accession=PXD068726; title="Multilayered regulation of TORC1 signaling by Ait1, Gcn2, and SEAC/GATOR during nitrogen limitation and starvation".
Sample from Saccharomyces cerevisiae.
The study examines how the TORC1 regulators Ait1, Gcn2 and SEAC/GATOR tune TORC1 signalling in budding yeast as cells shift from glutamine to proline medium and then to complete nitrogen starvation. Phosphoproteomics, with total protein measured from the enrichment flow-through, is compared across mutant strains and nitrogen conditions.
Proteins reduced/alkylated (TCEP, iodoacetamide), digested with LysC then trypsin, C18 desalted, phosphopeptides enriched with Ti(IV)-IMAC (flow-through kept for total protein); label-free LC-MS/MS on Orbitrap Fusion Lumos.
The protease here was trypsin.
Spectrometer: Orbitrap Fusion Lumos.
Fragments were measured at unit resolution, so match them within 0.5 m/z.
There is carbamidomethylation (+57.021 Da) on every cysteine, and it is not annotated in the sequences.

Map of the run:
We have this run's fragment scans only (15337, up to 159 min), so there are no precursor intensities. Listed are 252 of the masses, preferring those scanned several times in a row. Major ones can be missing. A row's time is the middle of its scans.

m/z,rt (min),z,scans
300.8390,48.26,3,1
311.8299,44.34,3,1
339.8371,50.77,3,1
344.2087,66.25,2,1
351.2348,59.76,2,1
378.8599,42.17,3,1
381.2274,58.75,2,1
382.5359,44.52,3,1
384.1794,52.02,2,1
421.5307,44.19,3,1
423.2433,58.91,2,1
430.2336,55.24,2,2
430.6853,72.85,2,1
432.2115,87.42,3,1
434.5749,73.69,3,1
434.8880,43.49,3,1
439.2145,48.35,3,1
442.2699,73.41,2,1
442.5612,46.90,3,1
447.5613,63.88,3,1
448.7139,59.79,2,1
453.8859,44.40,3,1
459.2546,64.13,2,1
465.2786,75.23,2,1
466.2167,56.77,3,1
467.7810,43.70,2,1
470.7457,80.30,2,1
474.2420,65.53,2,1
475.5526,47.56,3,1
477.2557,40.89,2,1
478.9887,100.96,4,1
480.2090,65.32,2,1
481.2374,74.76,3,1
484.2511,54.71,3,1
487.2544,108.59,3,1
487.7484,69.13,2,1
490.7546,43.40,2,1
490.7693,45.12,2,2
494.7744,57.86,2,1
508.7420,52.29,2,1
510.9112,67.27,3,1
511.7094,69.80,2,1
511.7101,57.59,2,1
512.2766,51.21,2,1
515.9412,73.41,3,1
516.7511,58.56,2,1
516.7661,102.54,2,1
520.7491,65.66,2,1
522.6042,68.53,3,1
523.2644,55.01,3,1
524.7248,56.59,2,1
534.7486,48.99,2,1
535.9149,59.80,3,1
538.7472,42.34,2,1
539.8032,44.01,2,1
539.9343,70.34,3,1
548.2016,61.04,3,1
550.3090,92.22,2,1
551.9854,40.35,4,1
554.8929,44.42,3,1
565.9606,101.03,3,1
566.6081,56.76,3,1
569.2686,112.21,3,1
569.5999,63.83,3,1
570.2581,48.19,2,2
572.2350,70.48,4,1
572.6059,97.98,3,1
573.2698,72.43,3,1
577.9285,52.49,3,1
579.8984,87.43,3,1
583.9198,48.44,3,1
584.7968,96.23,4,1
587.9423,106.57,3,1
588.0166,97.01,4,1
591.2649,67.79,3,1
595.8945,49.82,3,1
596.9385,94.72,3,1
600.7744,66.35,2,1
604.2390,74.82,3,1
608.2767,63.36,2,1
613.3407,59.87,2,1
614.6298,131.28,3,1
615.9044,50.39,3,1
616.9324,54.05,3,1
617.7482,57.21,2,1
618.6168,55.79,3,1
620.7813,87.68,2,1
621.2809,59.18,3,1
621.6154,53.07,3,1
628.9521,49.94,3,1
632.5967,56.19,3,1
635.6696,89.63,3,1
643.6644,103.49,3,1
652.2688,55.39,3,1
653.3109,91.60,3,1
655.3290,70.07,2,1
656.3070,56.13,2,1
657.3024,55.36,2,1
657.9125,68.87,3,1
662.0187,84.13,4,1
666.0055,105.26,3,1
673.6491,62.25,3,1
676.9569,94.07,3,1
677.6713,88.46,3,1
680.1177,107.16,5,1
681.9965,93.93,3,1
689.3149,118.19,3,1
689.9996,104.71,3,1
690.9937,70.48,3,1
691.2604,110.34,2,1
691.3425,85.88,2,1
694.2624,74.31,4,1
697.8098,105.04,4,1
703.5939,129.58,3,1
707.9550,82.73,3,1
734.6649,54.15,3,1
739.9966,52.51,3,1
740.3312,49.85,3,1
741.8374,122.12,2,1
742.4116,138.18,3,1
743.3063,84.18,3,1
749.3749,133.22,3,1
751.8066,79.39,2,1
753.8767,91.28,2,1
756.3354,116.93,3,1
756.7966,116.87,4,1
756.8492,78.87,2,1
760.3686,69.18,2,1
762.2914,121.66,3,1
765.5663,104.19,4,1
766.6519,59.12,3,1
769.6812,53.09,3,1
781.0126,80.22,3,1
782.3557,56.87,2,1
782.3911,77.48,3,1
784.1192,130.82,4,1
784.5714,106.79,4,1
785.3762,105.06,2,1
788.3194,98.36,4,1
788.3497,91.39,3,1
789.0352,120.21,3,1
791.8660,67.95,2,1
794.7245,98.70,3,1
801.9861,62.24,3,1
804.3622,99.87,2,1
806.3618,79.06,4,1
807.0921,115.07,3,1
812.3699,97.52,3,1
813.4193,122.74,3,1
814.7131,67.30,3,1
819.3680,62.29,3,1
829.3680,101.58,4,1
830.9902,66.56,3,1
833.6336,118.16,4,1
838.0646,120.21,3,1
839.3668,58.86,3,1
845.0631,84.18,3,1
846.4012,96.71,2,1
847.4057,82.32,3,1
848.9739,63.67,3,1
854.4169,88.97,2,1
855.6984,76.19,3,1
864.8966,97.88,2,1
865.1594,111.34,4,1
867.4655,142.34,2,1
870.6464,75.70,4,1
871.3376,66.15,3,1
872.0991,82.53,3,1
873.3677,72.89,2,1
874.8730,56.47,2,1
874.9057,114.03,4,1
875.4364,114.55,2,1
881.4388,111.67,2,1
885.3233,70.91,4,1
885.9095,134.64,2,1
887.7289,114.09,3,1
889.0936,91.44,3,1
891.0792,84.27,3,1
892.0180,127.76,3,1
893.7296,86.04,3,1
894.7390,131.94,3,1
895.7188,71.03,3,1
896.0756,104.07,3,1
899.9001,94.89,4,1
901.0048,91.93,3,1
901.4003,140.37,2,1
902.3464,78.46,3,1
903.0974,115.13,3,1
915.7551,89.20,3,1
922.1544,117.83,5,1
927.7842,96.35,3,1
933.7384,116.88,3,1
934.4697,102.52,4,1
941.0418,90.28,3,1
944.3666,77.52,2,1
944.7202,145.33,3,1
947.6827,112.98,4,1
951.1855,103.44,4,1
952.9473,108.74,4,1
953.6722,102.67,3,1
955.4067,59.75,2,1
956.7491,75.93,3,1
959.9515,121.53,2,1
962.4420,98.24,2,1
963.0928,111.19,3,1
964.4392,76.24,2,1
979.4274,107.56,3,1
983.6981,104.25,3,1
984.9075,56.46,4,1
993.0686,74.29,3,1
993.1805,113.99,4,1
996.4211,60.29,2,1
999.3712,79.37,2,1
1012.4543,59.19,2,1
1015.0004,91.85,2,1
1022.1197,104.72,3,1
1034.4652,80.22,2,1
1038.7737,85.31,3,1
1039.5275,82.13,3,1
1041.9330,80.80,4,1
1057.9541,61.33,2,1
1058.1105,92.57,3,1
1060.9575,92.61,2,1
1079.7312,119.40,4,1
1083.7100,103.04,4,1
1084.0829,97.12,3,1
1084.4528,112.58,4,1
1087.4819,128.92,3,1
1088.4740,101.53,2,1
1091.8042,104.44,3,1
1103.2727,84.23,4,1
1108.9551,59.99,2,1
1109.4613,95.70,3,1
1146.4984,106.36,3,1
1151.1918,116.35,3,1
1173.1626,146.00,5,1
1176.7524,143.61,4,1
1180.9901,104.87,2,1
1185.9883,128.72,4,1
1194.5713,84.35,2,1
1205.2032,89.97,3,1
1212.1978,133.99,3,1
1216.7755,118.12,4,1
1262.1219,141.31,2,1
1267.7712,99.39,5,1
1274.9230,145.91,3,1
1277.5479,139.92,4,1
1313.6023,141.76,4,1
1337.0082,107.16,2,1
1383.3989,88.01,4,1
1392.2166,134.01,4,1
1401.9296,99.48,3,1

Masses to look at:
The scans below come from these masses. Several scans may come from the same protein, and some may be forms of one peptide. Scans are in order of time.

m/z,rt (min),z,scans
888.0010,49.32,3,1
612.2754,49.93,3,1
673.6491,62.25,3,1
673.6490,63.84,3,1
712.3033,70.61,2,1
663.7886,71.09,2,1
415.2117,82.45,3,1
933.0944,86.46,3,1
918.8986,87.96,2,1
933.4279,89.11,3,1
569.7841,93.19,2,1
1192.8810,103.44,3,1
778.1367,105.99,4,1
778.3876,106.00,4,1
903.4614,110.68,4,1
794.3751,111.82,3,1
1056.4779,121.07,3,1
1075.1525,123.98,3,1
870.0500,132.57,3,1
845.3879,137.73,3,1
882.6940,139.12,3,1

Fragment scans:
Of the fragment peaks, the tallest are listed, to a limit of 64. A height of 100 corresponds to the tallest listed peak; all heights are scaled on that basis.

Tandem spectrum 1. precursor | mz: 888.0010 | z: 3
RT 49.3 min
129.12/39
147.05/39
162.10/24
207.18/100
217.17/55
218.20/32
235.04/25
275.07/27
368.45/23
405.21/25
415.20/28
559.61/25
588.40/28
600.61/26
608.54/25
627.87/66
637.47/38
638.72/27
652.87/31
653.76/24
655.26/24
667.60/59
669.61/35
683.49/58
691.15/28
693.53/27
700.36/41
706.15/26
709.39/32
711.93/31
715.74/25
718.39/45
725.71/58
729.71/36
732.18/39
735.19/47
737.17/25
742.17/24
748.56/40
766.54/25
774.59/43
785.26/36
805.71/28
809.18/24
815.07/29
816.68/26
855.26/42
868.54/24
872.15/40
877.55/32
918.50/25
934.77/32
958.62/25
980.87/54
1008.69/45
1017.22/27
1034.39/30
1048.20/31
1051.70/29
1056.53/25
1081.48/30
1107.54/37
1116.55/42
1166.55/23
Proposed peptide: none found

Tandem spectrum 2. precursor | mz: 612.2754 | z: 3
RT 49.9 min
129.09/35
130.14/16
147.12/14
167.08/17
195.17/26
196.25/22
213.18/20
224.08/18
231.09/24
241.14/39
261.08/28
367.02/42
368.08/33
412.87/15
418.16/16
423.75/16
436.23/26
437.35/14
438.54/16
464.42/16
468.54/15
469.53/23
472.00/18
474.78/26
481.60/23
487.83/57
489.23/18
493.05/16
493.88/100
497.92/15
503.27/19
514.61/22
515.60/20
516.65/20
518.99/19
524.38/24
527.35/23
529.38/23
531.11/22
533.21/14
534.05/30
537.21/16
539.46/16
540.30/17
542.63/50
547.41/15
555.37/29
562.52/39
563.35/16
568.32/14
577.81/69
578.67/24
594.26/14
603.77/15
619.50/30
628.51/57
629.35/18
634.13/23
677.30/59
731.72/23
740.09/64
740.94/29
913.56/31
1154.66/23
Proposed peptide: EEGS[Phospho]PTAGITERHENK [95%]
Protein: Diacylglycerol O-acyltransferase 1 (DGA1, Q08650)
Peaks accounted for: 129.09 y1-H2O, 147.12 y1, 231.09 a2, 241.14 b2-H2O, 261.08 y2, 412.87 b9-H3PO4 2+, 493.88 y14-H3PO4 3+, 503.27 b10-H2O 2+, 527.35 y4, 542.63 y9 2+, 577.81 y10 2+, 619.50 y11-H2O 2+, 628.51 y11 2+, 677.30 y12 2+, 740.09 y14-H3PO4 2+, 913.56 y7, 1154.66 y10

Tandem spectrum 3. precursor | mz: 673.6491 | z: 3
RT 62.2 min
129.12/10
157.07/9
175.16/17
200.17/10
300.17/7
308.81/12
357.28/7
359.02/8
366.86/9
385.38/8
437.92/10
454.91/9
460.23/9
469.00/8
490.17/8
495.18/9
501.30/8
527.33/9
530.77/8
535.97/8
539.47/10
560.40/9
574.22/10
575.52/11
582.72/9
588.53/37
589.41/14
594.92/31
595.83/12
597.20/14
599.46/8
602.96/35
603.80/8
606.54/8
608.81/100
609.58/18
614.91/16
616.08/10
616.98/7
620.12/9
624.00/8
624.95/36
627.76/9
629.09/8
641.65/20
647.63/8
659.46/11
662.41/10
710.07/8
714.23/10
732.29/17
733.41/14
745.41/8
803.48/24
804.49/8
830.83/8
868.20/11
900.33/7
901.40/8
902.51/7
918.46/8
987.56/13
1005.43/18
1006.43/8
Proposed peptide: RVSGSTAGDSSIASSS[Phospho]SNLR [30%]; or RVSGSTAGDSSIASSSS[Phospho]NLR [30%]; or RVSGSTAGDSSIASS[Phospho]SSNLR [20%]; or RVSGSTAGDSSIAS[Phospho]SSSNLR [5%]
The doubt is over which residue is modified.
Protein: Trehalose synthase complex regulatory subunit TPS3 (TPS3, P38426)
Peaks accounted for (top candidate): 175.16 y1, 359.02 b8 2+, 366.86 y7-H3PO4 2+, 385.38 y3-NH3, 588.53 b6, 589.41 b6 M+1, 594.92 y11 2+, 659.46 b7, 732.29 y7-H3PO4, 803.48 y8-H3PO4 or a9, 901.40 y8, 918.46 b10, 987.56 b11-H2O, 1005.43 b11, 1006.43 b11 M+1

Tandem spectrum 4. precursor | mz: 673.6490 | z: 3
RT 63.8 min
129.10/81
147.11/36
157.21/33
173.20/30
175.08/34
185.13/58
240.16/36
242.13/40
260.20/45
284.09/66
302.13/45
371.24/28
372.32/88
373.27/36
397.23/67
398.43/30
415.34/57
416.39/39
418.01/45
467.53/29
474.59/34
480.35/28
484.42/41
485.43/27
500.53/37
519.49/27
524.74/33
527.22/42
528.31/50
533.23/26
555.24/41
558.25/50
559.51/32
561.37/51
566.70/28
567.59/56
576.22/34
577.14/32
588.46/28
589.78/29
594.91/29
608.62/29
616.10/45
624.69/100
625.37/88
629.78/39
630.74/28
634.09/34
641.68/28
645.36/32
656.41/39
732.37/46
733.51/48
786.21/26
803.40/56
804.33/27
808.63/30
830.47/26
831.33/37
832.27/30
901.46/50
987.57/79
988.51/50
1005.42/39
Proposed peptide: RVSGSTAGDSSIASSSS[Phospho]NLR [40%]; or RVSGSTAGDSSIASS[Phospho]SSNLR [25%]; or RVSGSTAGDSSIASSS[Phospho]SNLR [15%]; or RVSGSTAGDSSIAS[Phospho]SSSNLR [5%]
The doubt is over which residue is modified.
Protein: Trehalose synthase complex regulatory subunit TPS3 (TPS3, P38426)
Peaks accounted for (top candidate): 129.10 a1, 175.08 y1, 558.25 y5-H3PO4, 588.46 b6, 594.91 y11 2+, 645.36 y6-H3PO4, 656.41 y5, 732.37 y7-H3PO4, 830.47 y7, 831.33 b9, 901.46 y8, 1005.42 b11

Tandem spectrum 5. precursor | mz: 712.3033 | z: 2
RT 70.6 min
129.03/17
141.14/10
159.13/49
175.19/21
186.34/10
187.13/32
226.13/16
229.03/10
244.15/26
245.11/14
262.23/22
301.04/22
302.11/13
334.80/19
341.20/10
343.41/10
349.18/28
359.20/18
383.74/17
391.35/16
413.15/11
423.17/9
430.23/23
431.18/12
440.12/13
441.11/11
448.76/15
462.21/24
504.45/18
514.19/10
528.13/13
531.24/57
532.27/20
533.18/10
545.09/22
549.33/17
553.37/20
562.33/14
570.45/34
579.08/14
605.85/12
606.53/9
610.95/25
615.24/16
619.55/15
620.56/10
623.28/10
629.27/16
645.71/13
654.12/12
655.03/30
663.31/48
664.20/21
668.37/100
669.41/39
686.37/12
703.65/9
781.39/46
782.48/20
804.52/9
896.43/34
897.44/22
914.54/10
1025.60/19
Proposed peptide: DANEDLHS[Phospho]LSSR [95%]
Protein: Protein EFR3 (EFR3, Q03653)
Peaks accounted for: 159.13 a2, 175.19 y1, 187.13 b2, 244.15 y2-H2O, 262.23 y2, 301.04 b3, 349.18 y3, 383.74 y6 2+, 413.15 b4-NH3, 430.23 b4, 462.21 y4, 528.13 b5-NH3, 531.24 y5-H3PO4, 532.27 y5-H3PO4 M+1, 545.09 b5, 562.33 y9 2+, 570.45 y10-H3PO4 2+, 619.55 y10 2+, 629.27 y5, 655.03 y11 2+, 663.31 parent-H3PO4 2+, 668.37 y6-H3PO4, 669.41 y6-H3PO4 M+1, 703.65 parent-H2O 2+, 781.39 y7-H3PO4, 782.48 y7-H3PO4 M+1, 896.43 y8-H3PO4, 897.44 y8-H3PO4 M+1, 1025.60 y9-H3PO4

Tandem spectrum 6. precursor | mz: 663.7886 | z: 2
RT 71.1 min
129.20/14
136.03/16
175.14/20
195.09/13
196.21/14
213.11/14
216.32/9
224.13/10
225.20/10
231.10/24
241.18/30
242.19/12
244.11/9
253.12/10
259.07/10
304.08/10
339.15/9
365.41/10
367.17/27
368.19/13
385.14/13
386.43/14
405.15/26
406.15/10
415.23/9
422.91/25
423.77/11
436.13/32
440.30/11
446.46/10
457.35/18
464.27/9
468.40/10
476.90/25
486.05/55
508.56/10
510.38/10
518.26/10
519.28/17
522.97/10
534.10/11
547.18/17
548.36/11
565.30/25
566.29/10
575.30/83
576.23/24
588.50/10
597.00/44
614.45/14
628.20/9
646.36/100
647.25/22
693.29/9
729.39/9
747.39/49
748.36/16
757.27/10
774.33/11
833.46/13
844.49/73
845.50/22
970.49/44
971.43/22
Relative to scan 2, this peptide measures about 508.24 Da lighter. Moved by the same mass, divided by the ion's charge: scan 2's y7 to 405.15 (y3 here), y10 to 646.36 (y6 here), y12 2+ to 422.91 (y8 2+ here).
Proposed peptide: EEGS[Phospho]PTAGITER [99%]
Protein: Diacylglycerol O-acyltransferase 1 (DGA1, Q08650)
Peaks accounted for: 175.14 y1, 231.10 a2, 241.18 b2-H2O, 259.07 b2, 304.08 y2, 385.14 b4-H3PO4, 405.15 y3, 406.15 y3 M+1, 422.91 y8 2+, 486.05 y10-H3PO4 2+, 518.26 y4, 575.30 y5, 576.23 y5 M+1, 646.36 y6, 647.25 y6 M+1, 729.39 y7-H2O, 747.39 y7, 748.36 y7 M+1, 844.49 y8, 845.50 y8 M+1, 970.49 y10-H3PO4, 971.43 y10-H3PO4 M+1

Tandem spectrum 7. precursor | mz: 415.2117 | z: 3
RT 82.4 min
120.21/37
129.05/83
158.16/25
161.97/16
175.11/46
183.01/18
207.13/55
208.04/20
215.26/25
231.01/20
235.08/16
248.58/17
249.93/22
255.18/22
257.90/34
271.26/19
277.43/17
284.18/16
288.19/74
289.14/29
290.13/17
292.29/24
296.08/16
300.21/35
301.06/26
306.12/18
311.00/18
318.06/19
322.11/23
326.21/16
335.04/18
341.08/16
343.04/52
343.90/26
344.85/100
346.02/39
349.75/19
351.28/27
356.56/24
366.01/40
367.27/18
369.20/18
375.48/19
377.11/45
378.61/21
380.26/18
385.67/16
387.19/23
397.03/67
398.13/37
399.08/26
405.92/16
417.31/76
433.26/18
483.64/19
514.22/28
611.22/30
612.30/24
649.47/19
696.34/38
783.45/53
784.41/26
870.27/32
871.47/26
Proposed peptide: KFSSLS[Phospho]PELR [75%]; or KFS[Phospho]SLSPELR [10%]; or KFSS[Phospho]LSPELR [10%]
The doubt is over which residue is modified.
Protein: Lysophospholipase NTE1 (NTE1, Q04958)
Peaks accounted for (top candidate): 120.21 imm. F, 175.11 y1, 257.90 y4 2+, 288.19 y2, 292.29 y5-H3PO4 2+, 341.08 y5 2+, 366.01 b6 2+, 417.31 y3, 514.22 y4

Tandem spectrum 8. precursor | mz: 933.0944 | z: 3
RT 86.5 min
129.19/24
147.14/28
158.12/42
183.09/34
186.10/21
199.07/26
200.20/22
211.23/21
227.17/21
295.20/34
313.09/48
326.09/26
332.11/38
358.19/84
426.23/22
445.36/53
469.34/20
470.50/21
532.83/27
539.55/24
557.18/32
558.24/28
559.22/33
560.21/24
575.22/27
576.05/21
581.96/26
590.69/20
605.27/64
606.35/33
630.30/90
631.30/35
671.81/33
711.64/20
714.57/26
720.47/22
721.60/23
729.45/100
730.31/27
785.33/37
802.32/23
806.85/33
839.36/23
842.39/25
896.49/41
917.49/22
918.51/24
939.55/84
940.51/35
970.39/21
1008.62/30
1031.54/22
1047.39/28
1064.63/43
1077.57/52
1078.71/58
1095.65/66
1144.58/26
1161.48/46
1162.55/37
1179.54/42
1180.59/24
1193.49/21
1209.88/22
Proposed peptide: EDDNTPAGHAGNPTNISS[Phospho]PIVANSPNK [85%]; or EDDNTPAGHAGNPTNIS[Phospho]SPIVANSPNK [15%]
The doubt is over which residue is modified.
Protein: Nucleoporin ASM4 (ASM4, Q05166)
Peaks accounted for (top candidate): 129.19 y1-H2O, 147.14 y1, 227.17 b2-H2O, 332.11 a3, 358.19 y3, 445.36 y4, 469.34 b9 2+, 470.50 y9 2+, 557.18 b5-H2O, 559.22 y5, 575.22 b5, 630.30 y6, 631.30 y6 M+1, 729.45 y7, 730.31 y7 M+1, 842.39 y8, 939.55 y9, 940.51 y9 M+1, 1008.62 y10-H3PO4, 1047.39 b11-H2O, 1095.65 y11-H3PO4, 1161.48 b12-H2O, 1179.54 b12, 1180.59 b12 M+1, 1193.49 y11

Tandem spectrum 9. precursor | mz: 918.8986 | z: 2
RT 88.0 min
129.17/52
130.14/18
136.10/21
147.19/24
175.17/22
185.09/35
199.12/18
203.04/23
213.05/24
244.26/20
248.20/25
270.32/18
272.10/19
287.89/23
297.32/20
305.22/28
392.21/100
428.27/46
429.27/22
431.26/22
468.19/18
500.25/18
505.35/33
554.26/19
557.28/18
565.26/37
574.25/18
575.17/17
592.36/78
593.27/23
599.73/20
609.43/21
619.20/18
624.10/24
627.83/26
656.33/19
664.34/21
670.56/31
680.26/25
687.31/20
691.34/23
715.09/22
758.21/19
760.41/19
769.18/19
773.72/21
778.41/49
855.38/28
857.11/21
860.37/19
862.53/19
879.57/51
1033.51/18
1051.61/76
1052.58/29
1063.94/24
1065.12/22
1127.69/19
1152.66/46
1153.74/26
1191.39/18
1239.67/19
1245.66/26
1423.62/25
Proposed peptide: SDIDS[Phospho]STGDTSVSISGTK [85%]; or SDIDSS[Phospho]TGDTSVSISGTK [5%]; or S[Phospho]DIDSSTGDTSVSISGTK [5%]
The doubt is over which residue is modified.
Protein: GTP-binding protein RHO4 (RHO4, Q00246)
Peaks accounted for (top candidate): 129.17 y1-H2O, 147.19 y1, 175.17 a2, 185.09 b2-H2O, 203.04 b2, 248.20 y2, 305.22 y3, 392.21 y4, 431.26 b4, 500.25 b5-H3PO4, 505.35 y5, 592.36 y6, 593.27 y6 M+1, 691.34 y7, 758.21 a7, 778.41 y8, 860.37 b9-H3PO4, 862.53 y9-NH3, 879.57 y9, 1051.61 y11, 1052.58 y11 M+1, 1152.66 y12, 1153.74 y12 M+1, 1239.67 y13, 1423.62 y15-H3PO4

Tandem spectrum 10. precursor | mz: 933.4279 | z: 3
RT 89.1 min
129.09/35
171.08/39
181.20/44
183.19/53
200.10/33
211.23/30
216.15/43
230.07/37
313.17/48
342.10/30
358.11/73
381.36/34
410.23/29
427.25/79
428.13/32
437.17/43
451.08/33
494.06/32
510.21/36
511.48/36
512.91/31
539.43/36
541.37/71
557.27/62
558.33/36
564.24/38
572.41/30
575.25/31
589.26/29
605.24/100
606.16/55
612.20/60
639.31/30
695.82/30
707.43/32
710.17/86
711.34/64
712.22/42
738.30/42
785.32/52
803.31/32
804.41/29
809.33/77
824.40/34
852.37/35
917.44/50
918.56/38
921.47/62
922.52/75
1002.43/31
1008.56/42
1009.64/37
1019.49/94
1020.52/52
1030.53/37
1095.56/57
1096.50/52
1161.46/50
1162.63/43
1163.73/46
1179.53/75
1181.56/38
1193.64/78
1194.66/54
Proposed peptide: EDDNTPAGHAGNPTNISSPIVANS[Phospho]PNK picked at isotope +1 [99%]
Protein: Nucleoporin ASM4 (ASM4, Q05166)
Peaks accounted for: 129.09 y1-H2O, 342.10 b3-H2O, 358.11 y3, 427.25 y4-H3PO4, 428.13 y4-H3PO4 M+1, 541.37 y5-H3PO4, 575.25 b5, 639.31 y5, 710.17 y6, 803.31 b16 2+, 809.33 y7, 824.40 y8-H3PO4, 921.47 y9-H3PO4, 922.52 y8, 1008.56 y10-H3PO4 or b10, 1019.49 y9, 1020.52 y9 M+1, 1095.56 y11-H3PO4, 1179.53 b12, 1193.64 y11, 1194.66 y11 M+1

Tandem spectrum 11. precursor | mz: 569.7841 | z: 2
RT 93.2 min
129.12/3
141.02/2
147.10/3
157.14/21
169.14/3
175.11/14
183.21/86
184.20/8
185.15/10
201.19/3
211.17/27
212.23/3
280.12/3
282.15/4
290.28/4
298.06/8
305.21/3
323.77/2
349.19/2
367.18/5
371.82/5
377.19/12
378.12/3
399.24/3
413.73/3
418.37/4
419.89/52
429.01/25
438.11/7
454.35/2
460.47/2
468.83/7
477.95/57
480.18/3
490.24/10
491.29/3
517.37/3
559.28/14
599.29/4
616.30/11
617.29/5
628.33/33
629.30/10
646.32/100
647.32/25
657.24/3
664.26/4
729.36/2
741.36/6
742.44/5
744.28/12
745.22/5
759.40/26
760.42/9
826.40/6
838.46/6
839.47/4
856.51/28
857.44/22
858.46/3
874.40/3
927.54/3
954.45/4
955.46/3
Proposed peptide: LAPISS[Phospho]LSDR [98%]
Protein: Protein EFR3 (EFR3, Q03653)
Peaks accounted for: 157.14 a2 or y1-H2O, 175.11 y1, 185.15 b2, 280.12 y5-H3PO4 2+, 282.15 b3, 290.28 y2, 367.18 a4, 377.19 y3, 378.12 y3 M+1, 429.01 y8-H3PO4 2+ or y7 2+, 454.35 a5, 477.95 y8 2+, 490.24 y4, 491.29 y4 M+1, 559.28 y5-H3PO4, 646.32 y6-H3PO4, 647.32 y6-H3PO4 M+1, 657.24 y5, 664.26 b7-H3PO4, 744.28 y6, 745.22 y6 M+1, 759.40 y7-H3PO4, 760.42 y7-H3PO4 M+1, 856.51 y8-H3PO4, 927.54 y9-H3PO4, 954.45 y8, 955.46 y8 M+1

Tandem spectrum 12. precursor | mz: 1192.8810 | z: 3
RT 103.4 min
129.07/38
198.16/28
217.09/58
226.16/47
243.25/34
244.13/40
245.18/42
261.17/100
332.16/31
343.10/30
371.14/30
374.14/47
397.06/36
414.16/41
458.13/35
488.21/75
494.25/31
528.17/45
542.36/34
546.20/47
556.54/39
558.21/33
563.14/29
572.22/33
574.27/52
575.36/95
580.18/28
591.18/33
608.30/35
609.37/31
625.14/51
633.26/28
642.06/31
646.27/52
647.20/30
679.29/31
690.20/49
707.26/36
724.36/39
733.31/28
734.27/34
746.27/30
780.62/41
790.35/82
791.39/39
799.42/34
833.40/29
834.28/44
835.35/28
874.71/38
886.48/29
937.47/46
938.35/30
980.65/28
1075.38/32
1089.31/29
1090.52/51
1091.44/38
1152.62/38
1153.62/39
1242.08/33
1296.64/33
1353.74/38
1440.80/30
Proposed peptide: ANNNNNVGSSAFGTTNNQSPFSGGSGGTFGSASNLNK [90%]
Protein: Nucleoporin NUP42 (NUP42, P49686)
Peaks accounted for: 129.07 y1-H2O, 261.17 y2, 371.14 b7 2+, 374.14 y3, 414.16 b4, 488.21 y4, 528.17 b5, 575.36 y5, 646.27 y6, 733.31 y7, 790.35 y8, 791.39 y8 M+1, 886.48 y19 2+, 937.47 y9, 938.35 y9 M+1, 1152.62 y12, 1296.64 y14, 1353.74 y15, 1440.80 y16

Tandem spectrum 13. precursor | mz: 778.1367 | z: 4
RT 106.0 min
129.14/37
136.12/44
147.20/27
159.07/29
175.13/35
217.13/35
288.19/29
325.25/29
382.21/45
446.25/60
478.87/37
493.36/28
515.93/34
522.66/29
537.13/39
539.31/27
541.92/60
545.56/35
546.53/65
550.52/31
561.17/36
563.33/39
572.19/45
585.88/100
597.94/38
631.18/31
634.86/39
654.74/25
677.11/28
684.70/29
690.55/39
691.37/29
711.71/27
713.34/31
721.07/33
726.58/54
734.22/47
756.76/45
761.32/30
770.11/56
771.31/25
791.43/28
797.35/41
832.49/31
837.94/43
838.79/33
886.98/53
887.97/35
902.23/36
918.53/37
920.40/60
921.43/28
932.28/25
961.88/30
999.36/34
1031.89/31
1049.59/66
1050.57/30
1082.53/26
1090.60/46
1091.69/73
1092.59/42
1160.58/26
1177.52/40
Proposed peptide: GRVS[Phospho]PRPNLLPTTSFSAAQEETEDSALR [75%]; or GRVSPRPNLLPTTS[Phospho]FSAAQEETEDSALR [5%]; or GRVSPRPNLLPT[Phospho]TSFSAAQEETEDSALR [5%]; or GRVSPRPNLLPTTSFS[Phospho]AAQEETEDSALR [5%]
The doubt is over which residue is modified.
Protein: Lysophospholipase NTE1 (NTE1, Q04958)
Peaks accounted for (top candidate): 175.13 y1, 288.19 y2, 382.21 b4-H3PO4, 446.25 y4, 561.17 y5, 597.94 b16 3+, 791.43 y7, 920.40 y8, 921.43 y8 M+1, 961.88 y18-NH3 2+ or y18-H2O 2+, 1049.59 y9, 1050.57 y9 M+1, 1177.52 y10

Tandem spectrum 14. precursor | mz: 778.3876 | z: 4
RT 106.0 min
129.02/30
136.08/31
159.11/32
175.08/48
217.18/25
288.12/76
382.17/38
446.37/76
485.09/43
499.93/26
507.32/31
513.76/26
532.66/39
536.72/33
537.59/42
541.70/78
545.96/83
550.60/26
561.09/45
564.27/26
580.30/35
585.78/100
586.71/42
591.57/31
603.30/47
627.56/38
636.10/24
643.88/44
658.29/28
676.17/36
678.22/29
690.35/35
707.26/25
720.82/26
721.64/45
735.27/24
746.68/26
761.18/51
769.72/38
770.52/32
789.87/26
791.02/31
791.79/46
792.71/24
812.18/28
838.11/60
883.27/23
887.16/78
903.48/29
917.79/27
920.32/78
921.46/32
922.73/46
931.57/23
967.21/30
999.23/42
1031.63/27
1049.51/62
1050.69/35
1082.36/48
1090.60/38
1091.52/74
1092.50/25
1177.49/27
Proposed peptide: GRVS[Phospho]PRPNLLPTTSFSAAQEETEDSALR picked at isotope +1 [90%]
Protein: Lysophospholipase NTE1 (NTE1, Q04958)
Peaks accounted for: 175.08 y1, 288.12 y2, 382.17 b4-H3PO4, 446.37 y4, 561.09 y5, 585.78 b10 2+ or b11-H3PO4 2+, 636.10 b12-H3PO4 2+, 690.35 y6, 735.27 b13 2+, 903.48 y8-NH3, 917.79 b25 3+ or b18-H3PO4 2+, 920.32 y8, 921.46 y8 M+1, 931.57 b17 2+, 967.21 b18 2+, 1049.51 y9, 1050.69 y9 M+1, 1177.49 y10

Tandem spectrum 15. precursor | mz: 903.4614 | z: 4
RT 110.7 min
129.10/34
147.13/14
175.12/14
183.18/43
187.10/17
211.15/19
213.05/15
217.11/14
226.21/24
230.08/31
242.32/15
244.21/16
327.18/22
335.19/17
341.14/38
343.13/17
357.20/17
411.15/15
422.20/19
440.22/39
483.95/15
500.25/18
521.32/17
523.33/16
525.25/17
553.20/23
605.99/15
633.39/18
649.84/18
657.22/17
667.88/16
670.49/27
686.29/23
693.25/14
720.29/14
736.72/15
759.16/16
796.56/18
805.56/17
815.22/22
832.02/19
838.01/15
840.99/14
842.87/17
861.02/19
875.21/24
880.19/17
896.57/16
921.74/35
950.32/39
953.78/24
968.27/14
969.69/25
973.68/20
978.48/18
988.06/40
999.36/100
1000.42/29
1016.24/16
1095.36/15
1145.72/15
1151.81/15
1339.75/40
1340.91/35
Proposed peptide: PITQIIS[Phospho]ASDSEAGPKPSISLVPDKPSEPETSPR [45%]; or PITQIISAS[Phospho]DSEAGPKPSISLVPDKPSEPETSPR [20%]; or PITQIISASDS[Phospho]EAGPKPSISLVPDKPSEPETSPR [10%]
The doubt is over which residue is modified.
Protein: Sterol 3-beta-glucosyltransferase (ATG26, Q06321), if the peptide is right
Peaks accounted for (top candidate): 175.12 y1, 183.18 a2, 211.15 b2, 341.14 y3-H2O, 422.20 b4-H2O, 440.22 b4, 500.25 y9 2+, 525.25 a5, 553.20 b5, 670.49 y12 2+, 686.29 y6, 815.22 y7, 838.01 b17-H3PO4 2+, 999.36 y9, 1000.42 y9 M+1, 1339.75 y12, 1340.91 y12 M+1

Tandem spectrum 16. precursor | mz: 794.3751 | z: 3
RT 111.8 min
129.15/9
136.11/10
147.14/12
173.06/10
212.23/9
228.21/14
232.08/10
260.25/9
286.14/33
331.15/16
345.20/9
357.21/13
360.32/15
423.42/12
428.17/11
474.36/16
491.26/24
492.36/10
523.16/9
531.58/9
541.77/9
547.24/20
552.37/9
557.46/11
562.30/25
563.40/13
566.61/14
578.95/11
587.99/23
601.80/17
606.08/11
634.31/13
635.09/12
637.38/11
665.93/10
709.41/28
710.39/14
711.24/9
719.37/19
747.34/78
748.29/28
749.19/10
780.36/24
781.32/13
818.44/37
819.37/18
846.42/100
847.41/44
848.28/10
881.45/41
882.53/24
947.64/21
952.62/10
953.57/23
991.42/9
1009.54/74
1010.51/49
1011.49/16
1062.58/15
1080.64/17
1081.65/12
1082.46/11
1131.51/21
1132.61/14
Proposed peptide: TRSSDSLVTDS[Phospho]AAGATAFACALK picked at isotope +1 [90%]; or TRSSDSLVT[Phospho]DSAAGATAFACALK picked at isotope +1 [5%]
The doubt is over which residue is modified.
Protein: Repressible alkaline phosphatase (PHO8, P11491)
Peaks accounted for (top candidate): 147.14 y1, 173.06 b3 2+, 260.25 y2, 331.15 y3, 345.20 b3, 474.36 b9 2+, 491.26 y4, 492.36 y4 M+1, 547.24 b5, 562.30 y5, 601.80 b12-H3PO4 2+, 634.31 b6, 637.38 b13-H3PO4 2+, 665.93 b14-H3PO4 2+, 709.41 y6, 710.39 y6 M+1, 747.34 b7, 748.29 b7 M+1, 780.36 y7, 781.32 y7 M+1, 818.44 a8, 846.42 b8, 847.41 b8 M+1, 881.45 y8, 882.53 y8 M+1, 952.62 y9, 1009.54 y10, 1010.51 y10 M+1, 1080.64 y11, 1081.65 y11 M+1

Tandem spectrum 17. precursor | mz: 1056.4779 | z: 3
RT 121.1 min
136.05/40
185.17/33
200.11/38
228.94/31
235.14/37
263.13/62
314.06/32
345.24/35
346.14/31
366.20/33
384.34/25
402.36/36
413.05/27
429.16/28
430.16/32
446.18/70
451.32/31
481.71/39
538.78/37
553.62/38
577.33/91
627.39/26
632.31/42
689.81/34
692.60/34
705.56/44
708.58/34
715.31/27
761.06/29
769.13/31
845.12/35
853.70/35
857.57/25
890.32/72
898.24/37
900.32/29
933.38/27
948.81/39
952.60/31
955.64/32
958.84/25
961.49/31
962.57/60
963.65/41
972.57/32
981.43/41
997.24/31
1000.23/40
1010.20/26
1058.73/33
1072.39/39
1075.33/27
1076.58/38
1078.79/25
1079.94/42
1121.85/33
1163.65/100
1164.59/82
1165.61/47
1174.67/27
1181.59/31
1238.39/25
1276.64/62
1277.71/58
Proposed peptide: FDNSIDDNIEEANDTVISDANAKGS[Phospho]IYR picked at isotope +1 [55%]
Protein: Protein EFR3 (EFR3, Q03653), if the peptide is right
Peaks accounted for: 136.05 imm. Y, 235.14 a2, 263.13 b2, 451.32 y3, 577.33 b5 or y5-H3PO4, 705.56 y6-H3PO4, 857.57 y7-NH3, 961.49 y9-H3PO4, 997.24 b18 2+, 1076.58 y10-H3PO4, 1163.65 b10 or y11-H3PO4, 1174.67 y10, 1238.39 y22 2+, 1276.64 y12-H3PO4, 1277.71 y12-H3PO4 M+1

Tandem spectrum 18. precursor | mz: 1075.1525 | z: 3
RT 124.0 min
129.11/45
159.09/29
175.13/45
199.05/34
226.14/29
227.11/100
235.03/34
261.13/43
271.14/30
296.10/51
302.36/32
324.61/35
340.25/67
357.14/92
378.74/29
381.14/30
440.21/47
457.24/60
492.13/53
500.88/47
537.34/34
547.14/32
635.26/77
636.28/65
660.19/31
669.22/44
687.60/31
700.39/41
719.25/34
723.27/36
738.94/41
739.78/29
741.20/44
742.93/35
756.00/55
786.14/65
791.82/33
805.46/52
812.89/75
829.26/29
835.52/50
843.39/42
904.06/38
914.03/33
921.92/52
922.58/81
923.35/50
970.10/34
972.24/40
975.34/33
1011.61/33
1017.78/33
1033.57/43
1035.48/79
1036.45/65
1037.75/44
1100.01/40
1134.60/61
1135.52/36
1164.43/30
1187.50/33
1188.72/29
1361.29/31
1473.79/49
Proposed peptide: NELMKTSCGS[Phospho]PCYAAPELVISAEPYEAR [45%]; or NELMKTS[Phospho]CGSPCYAAPELVISAEPYEAR [30%]; or NELMKT[Phospho]SCGSPCYAAPELVISAEPYEAR [15%]
The doubt is over which residue is modified.
Protein: Fatty acyl-CoA synthetase and RNA processing-associated kinase 1 (FRK1, Q03002)
Peaks accounted for (top candidate): 175.13 y1, 226.14 b2-H2O, 357.14 b3, 635.26 y5, 723.27 b12 2+, 756.00 b13-H3PO4 2+, 835.52 y7, 922.58 y8, 970.10 y17 2+, 1035.48 y9, 1036.45 y9 M+1, 1134.60 y10, 1135.52 y10 M+1, 1187.50 b11-H3PO4, 1473.79 y13

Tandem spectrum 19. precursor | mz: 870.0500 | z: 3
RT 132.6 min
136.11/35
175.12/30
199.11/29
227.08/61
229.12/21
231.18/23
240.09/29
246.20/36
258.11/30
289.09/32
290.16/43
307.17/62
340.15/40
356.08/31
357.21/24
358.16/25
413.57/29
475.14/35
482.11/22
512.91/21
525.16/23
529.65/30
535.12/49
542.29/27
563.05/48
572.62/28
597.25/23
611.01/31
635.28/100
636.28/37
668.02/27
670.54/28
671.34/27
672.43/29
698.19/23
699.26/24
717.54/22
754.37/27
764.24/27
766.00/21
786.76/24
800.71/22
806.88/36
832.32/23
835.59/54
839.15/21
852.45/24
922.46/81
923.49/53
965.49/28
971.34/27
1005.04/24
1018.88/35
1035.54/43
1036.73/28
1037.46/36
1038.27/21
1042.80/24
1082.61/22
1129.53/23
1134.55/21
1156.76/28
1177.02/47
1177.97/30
Proposed peptide: TSCGS[Phospho]PCYAAPELVISAEPYEAR [70%]; or TS[Phospho]CGSPCYAAPELVISAEPYEAR [20%]; or T[Phospho]SCGSPCYAAPELVISAEPYEAR [5%]
The doubt is over which residue is modified.
Protein: Fatty acyl-CoA synthetase and RNA processing-associated kinase 1 (FRK1, Q03002)
Peaks accounted for (top candidate): 136.11 imm. Y, 175.12 y1, 229.12 y2-NH3, 246.20 y2, 358.16 y3-NH3, 475.14 b5-H3PO4, 635.28 y5, 636.28 y5 M+1, 672.43 b12-H2O 2+, 764.24 y6 or y14-H2O 2+, 922.46 y8, 923.49 y8 M+1, 1018.88 y18 2+, 1035.54 y9, 1036.73 y9 M+1, 1037.46 b10-H3PO4, 1038.27 b10-H3PO4 M+1, 1134.55 y10

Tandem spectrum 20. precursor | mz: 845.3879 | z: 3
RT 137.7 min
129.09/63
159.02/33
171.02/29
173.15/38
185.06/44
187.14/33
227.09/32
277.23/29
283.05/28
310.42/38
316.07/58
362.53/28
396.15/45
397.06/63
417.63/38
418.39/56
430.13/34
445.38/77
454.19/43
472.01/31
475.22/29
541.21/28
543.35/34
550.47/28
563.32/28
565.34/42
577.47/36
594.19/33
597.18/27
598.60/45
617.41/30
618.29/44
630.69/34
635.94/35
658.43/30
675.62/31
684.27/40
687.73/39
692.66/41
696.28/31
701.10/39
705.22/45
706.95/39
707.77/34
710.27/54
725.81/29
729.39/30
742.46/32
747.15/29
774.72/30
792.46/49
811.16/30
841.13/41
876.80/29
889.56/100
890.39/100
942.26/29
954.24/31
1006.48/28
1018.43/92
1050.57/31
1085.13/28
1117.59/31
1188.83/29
Proposed peptide: S[Phospho]DLYEADNLSDLVEPSSAESLAK picked at isotope +1 [65%]; or SDLYEADNLS[Phospho]DLVEPSSAESLAK picked at isotope +1 [25%]
The doubt is over which residue is modified.
Protein: GTP-binding protein RHO4 (RHO4, Q00246)
Peaks accounted for (top candidate): 129.09 y1-H2O, 185.06 b2-H3PO4, 283.05 b2, 396.15 b3, 418.39 y4, 541.21 b4-H2O, 550.47 y11-H2O 2+, 618.29 y6, 705.22 y7, 792.46 y8, 889.56 y9, 890.39 b8-H3PO4, 1018.43 y10, 1117.59 y11

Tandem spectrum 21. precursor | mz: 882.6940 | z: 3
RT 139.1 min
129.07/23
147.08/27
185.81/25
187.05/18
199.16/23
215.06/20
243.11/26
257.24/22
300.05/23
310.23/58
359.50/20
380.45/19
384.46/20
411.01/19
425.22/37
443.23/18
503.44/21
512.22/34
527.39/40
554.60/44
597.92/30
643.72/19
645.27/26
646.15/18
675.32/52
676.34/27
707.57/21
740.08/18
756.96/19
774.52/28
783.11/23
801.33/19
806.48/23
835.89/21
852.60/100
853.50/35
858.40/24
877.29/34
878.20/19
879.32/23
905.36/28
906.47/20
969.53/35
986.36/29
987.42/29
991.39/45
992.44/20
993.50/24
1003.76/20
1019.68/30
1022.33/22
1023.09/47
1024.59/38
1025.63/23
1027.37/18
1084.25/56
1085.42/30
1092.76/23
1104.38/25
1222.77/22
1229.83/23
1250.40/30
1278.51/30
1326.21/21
Proposed peptide: DKDS[Phospho]AADADDLESELNAMYSDYK [98%]
Protein: 27S pre-rRNA (guanosine(2922)-2'-O)-methyltransferase (SPB1, P25582)
Peaks accounted for: 129.07 y1-H2O, 147.08 y1, 215.06 b4-H3PO4 2+, 310.23 y2, 425.22 y3, 512.22 y4, 675.32 y5, 676.34 y5 M+1, 707.57 b13 2+, 783.11 b7, 877.29 y7, 878.20 y7 M+1, 986.36 b10-H3PO4 or b18 2+, 991.39 y8, 992.44 y8 M+1, 1084.25 b10, 1085.42 b10 M+1, 1104.38 y9, 1250.40 b22 2+

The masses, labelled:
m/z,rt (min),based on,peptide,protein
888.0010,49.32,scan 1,no label,-
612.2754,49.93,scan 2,EEGS[Phospho]PTAGITERHENK,DGA1
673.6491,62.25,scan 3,RVSGSTAGDSSIASSS[Phospho]SNLR (site uncertain),TPS3
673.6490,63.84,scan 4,RVSGSTAGDSSIASSSS[Phospho]NLR (site uncertain),TPS3
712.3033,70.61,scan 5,DANEDLHS[Phospho]LSSR,EFR3
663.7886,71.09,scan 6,EEGS[Phospho]PTAGITER,DGA1
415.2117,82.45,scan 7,KFSSLS[Phospho]PELR (site uncertain),NTE1
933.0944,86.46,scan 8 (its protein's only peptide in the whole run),EDDNTPAGHAGNPTNISS[Phospho]PIVANSPNK (site uncertain),ASM4 (rests on one peptide)
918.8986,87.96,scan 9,SDIDS[Phospho]STGDTSVSISGTK (site uncertain),RHO4
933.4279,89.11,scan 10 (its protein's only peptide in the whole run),EDDNTPAGHAGNPTNISSPIVANS[Phospho]PNK picked at isotope +1,ASM4 (rests on one peptide)
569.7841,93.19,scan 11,LAPISS[Phospho]LSDR,EFR3
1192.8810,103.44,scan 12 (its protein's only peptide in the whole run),ANNNNNVGSSAFGTTNNQSPFSGGSGGTFGSASNLNK,NUP42 (rests on one peptide)
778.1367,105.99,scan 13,GRVS[Phospho]PRPNLLPTTSFSAAQEETEDSALR (site uncertain),NTE1
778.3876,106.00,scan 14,GRVS[Phospho]PRPNLLPTTSFSAAQEETEDSALR picked at isotope +1,NTE1
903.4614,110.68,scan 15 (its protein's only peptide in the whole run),PITQIIS[Phospho]ASDSEAGPKPSISLVPDKPSEPETSPR (only a guess),"ATG26, if the peptide is right (rests on one peptide)"
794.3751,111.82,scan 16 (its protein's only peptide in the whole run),TRSSDSLVTDS[Phospho]AAGATAFACALK picked at isotope +1 (site uncertain),PHO8 (rests on one peptide)
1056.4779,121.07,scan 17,FDNSIDDNIEEANDTVISDANAKGS[Phospho]IYR picked at isotope +1 (uncertain),"EFR3, if the peptide is right"
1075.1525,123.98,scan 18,NELMKTSCGS[Phospho]PCYAAPELVISAEPYEAR (site uncertain),FRK1
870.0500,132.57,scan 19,TSCGS[Phospho]PCYAAPELVISAEPYEAR (site uncertain),FRK1
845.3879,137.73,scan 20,S[Phospho]DLYEADNLSDLVEPSSAESLAK picked at isotope +1 (site uncertain),RHO4
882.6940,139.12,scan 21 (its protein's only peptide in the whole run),DKDS[Phospho]AADADDLESELNAMYSDYK,SPB1 (rests on one peptide)

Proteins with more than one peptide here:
- Scans 2 and 6: 2 peptides of Diacylglycerol O-acyltransferase 1 (DGA1, Q08650). These scans cover residues 14-29 of its 418 residues.
- Scans 5 and 11: 2 peptides of Protein EFR3 (EFR3, Q03653). These scans cover residues 730-739 and 764-775 of its 782 residues. Scan 17 may belong here too.
- Scans 7, 13 and 14: 2 peptides of Lysophospholipase NTE1 (NTE1, Q04958). These scans cover residues 629-638 and 667-694 of its 1679 residues.
- Scans 9 and 20: 2 peptides of GTP-binding protein RHO4 (RHO4, Q00246). These scans cover residues 187-209 and 264-281 of its 291 residues.
- Scans 18 and 19: 2 peptides of Fatty acyl-CoA synthetase and RNA processing-associated kinase 1 (FRK1, Q03002). These scans cover residues 204-231 of its 865 residues.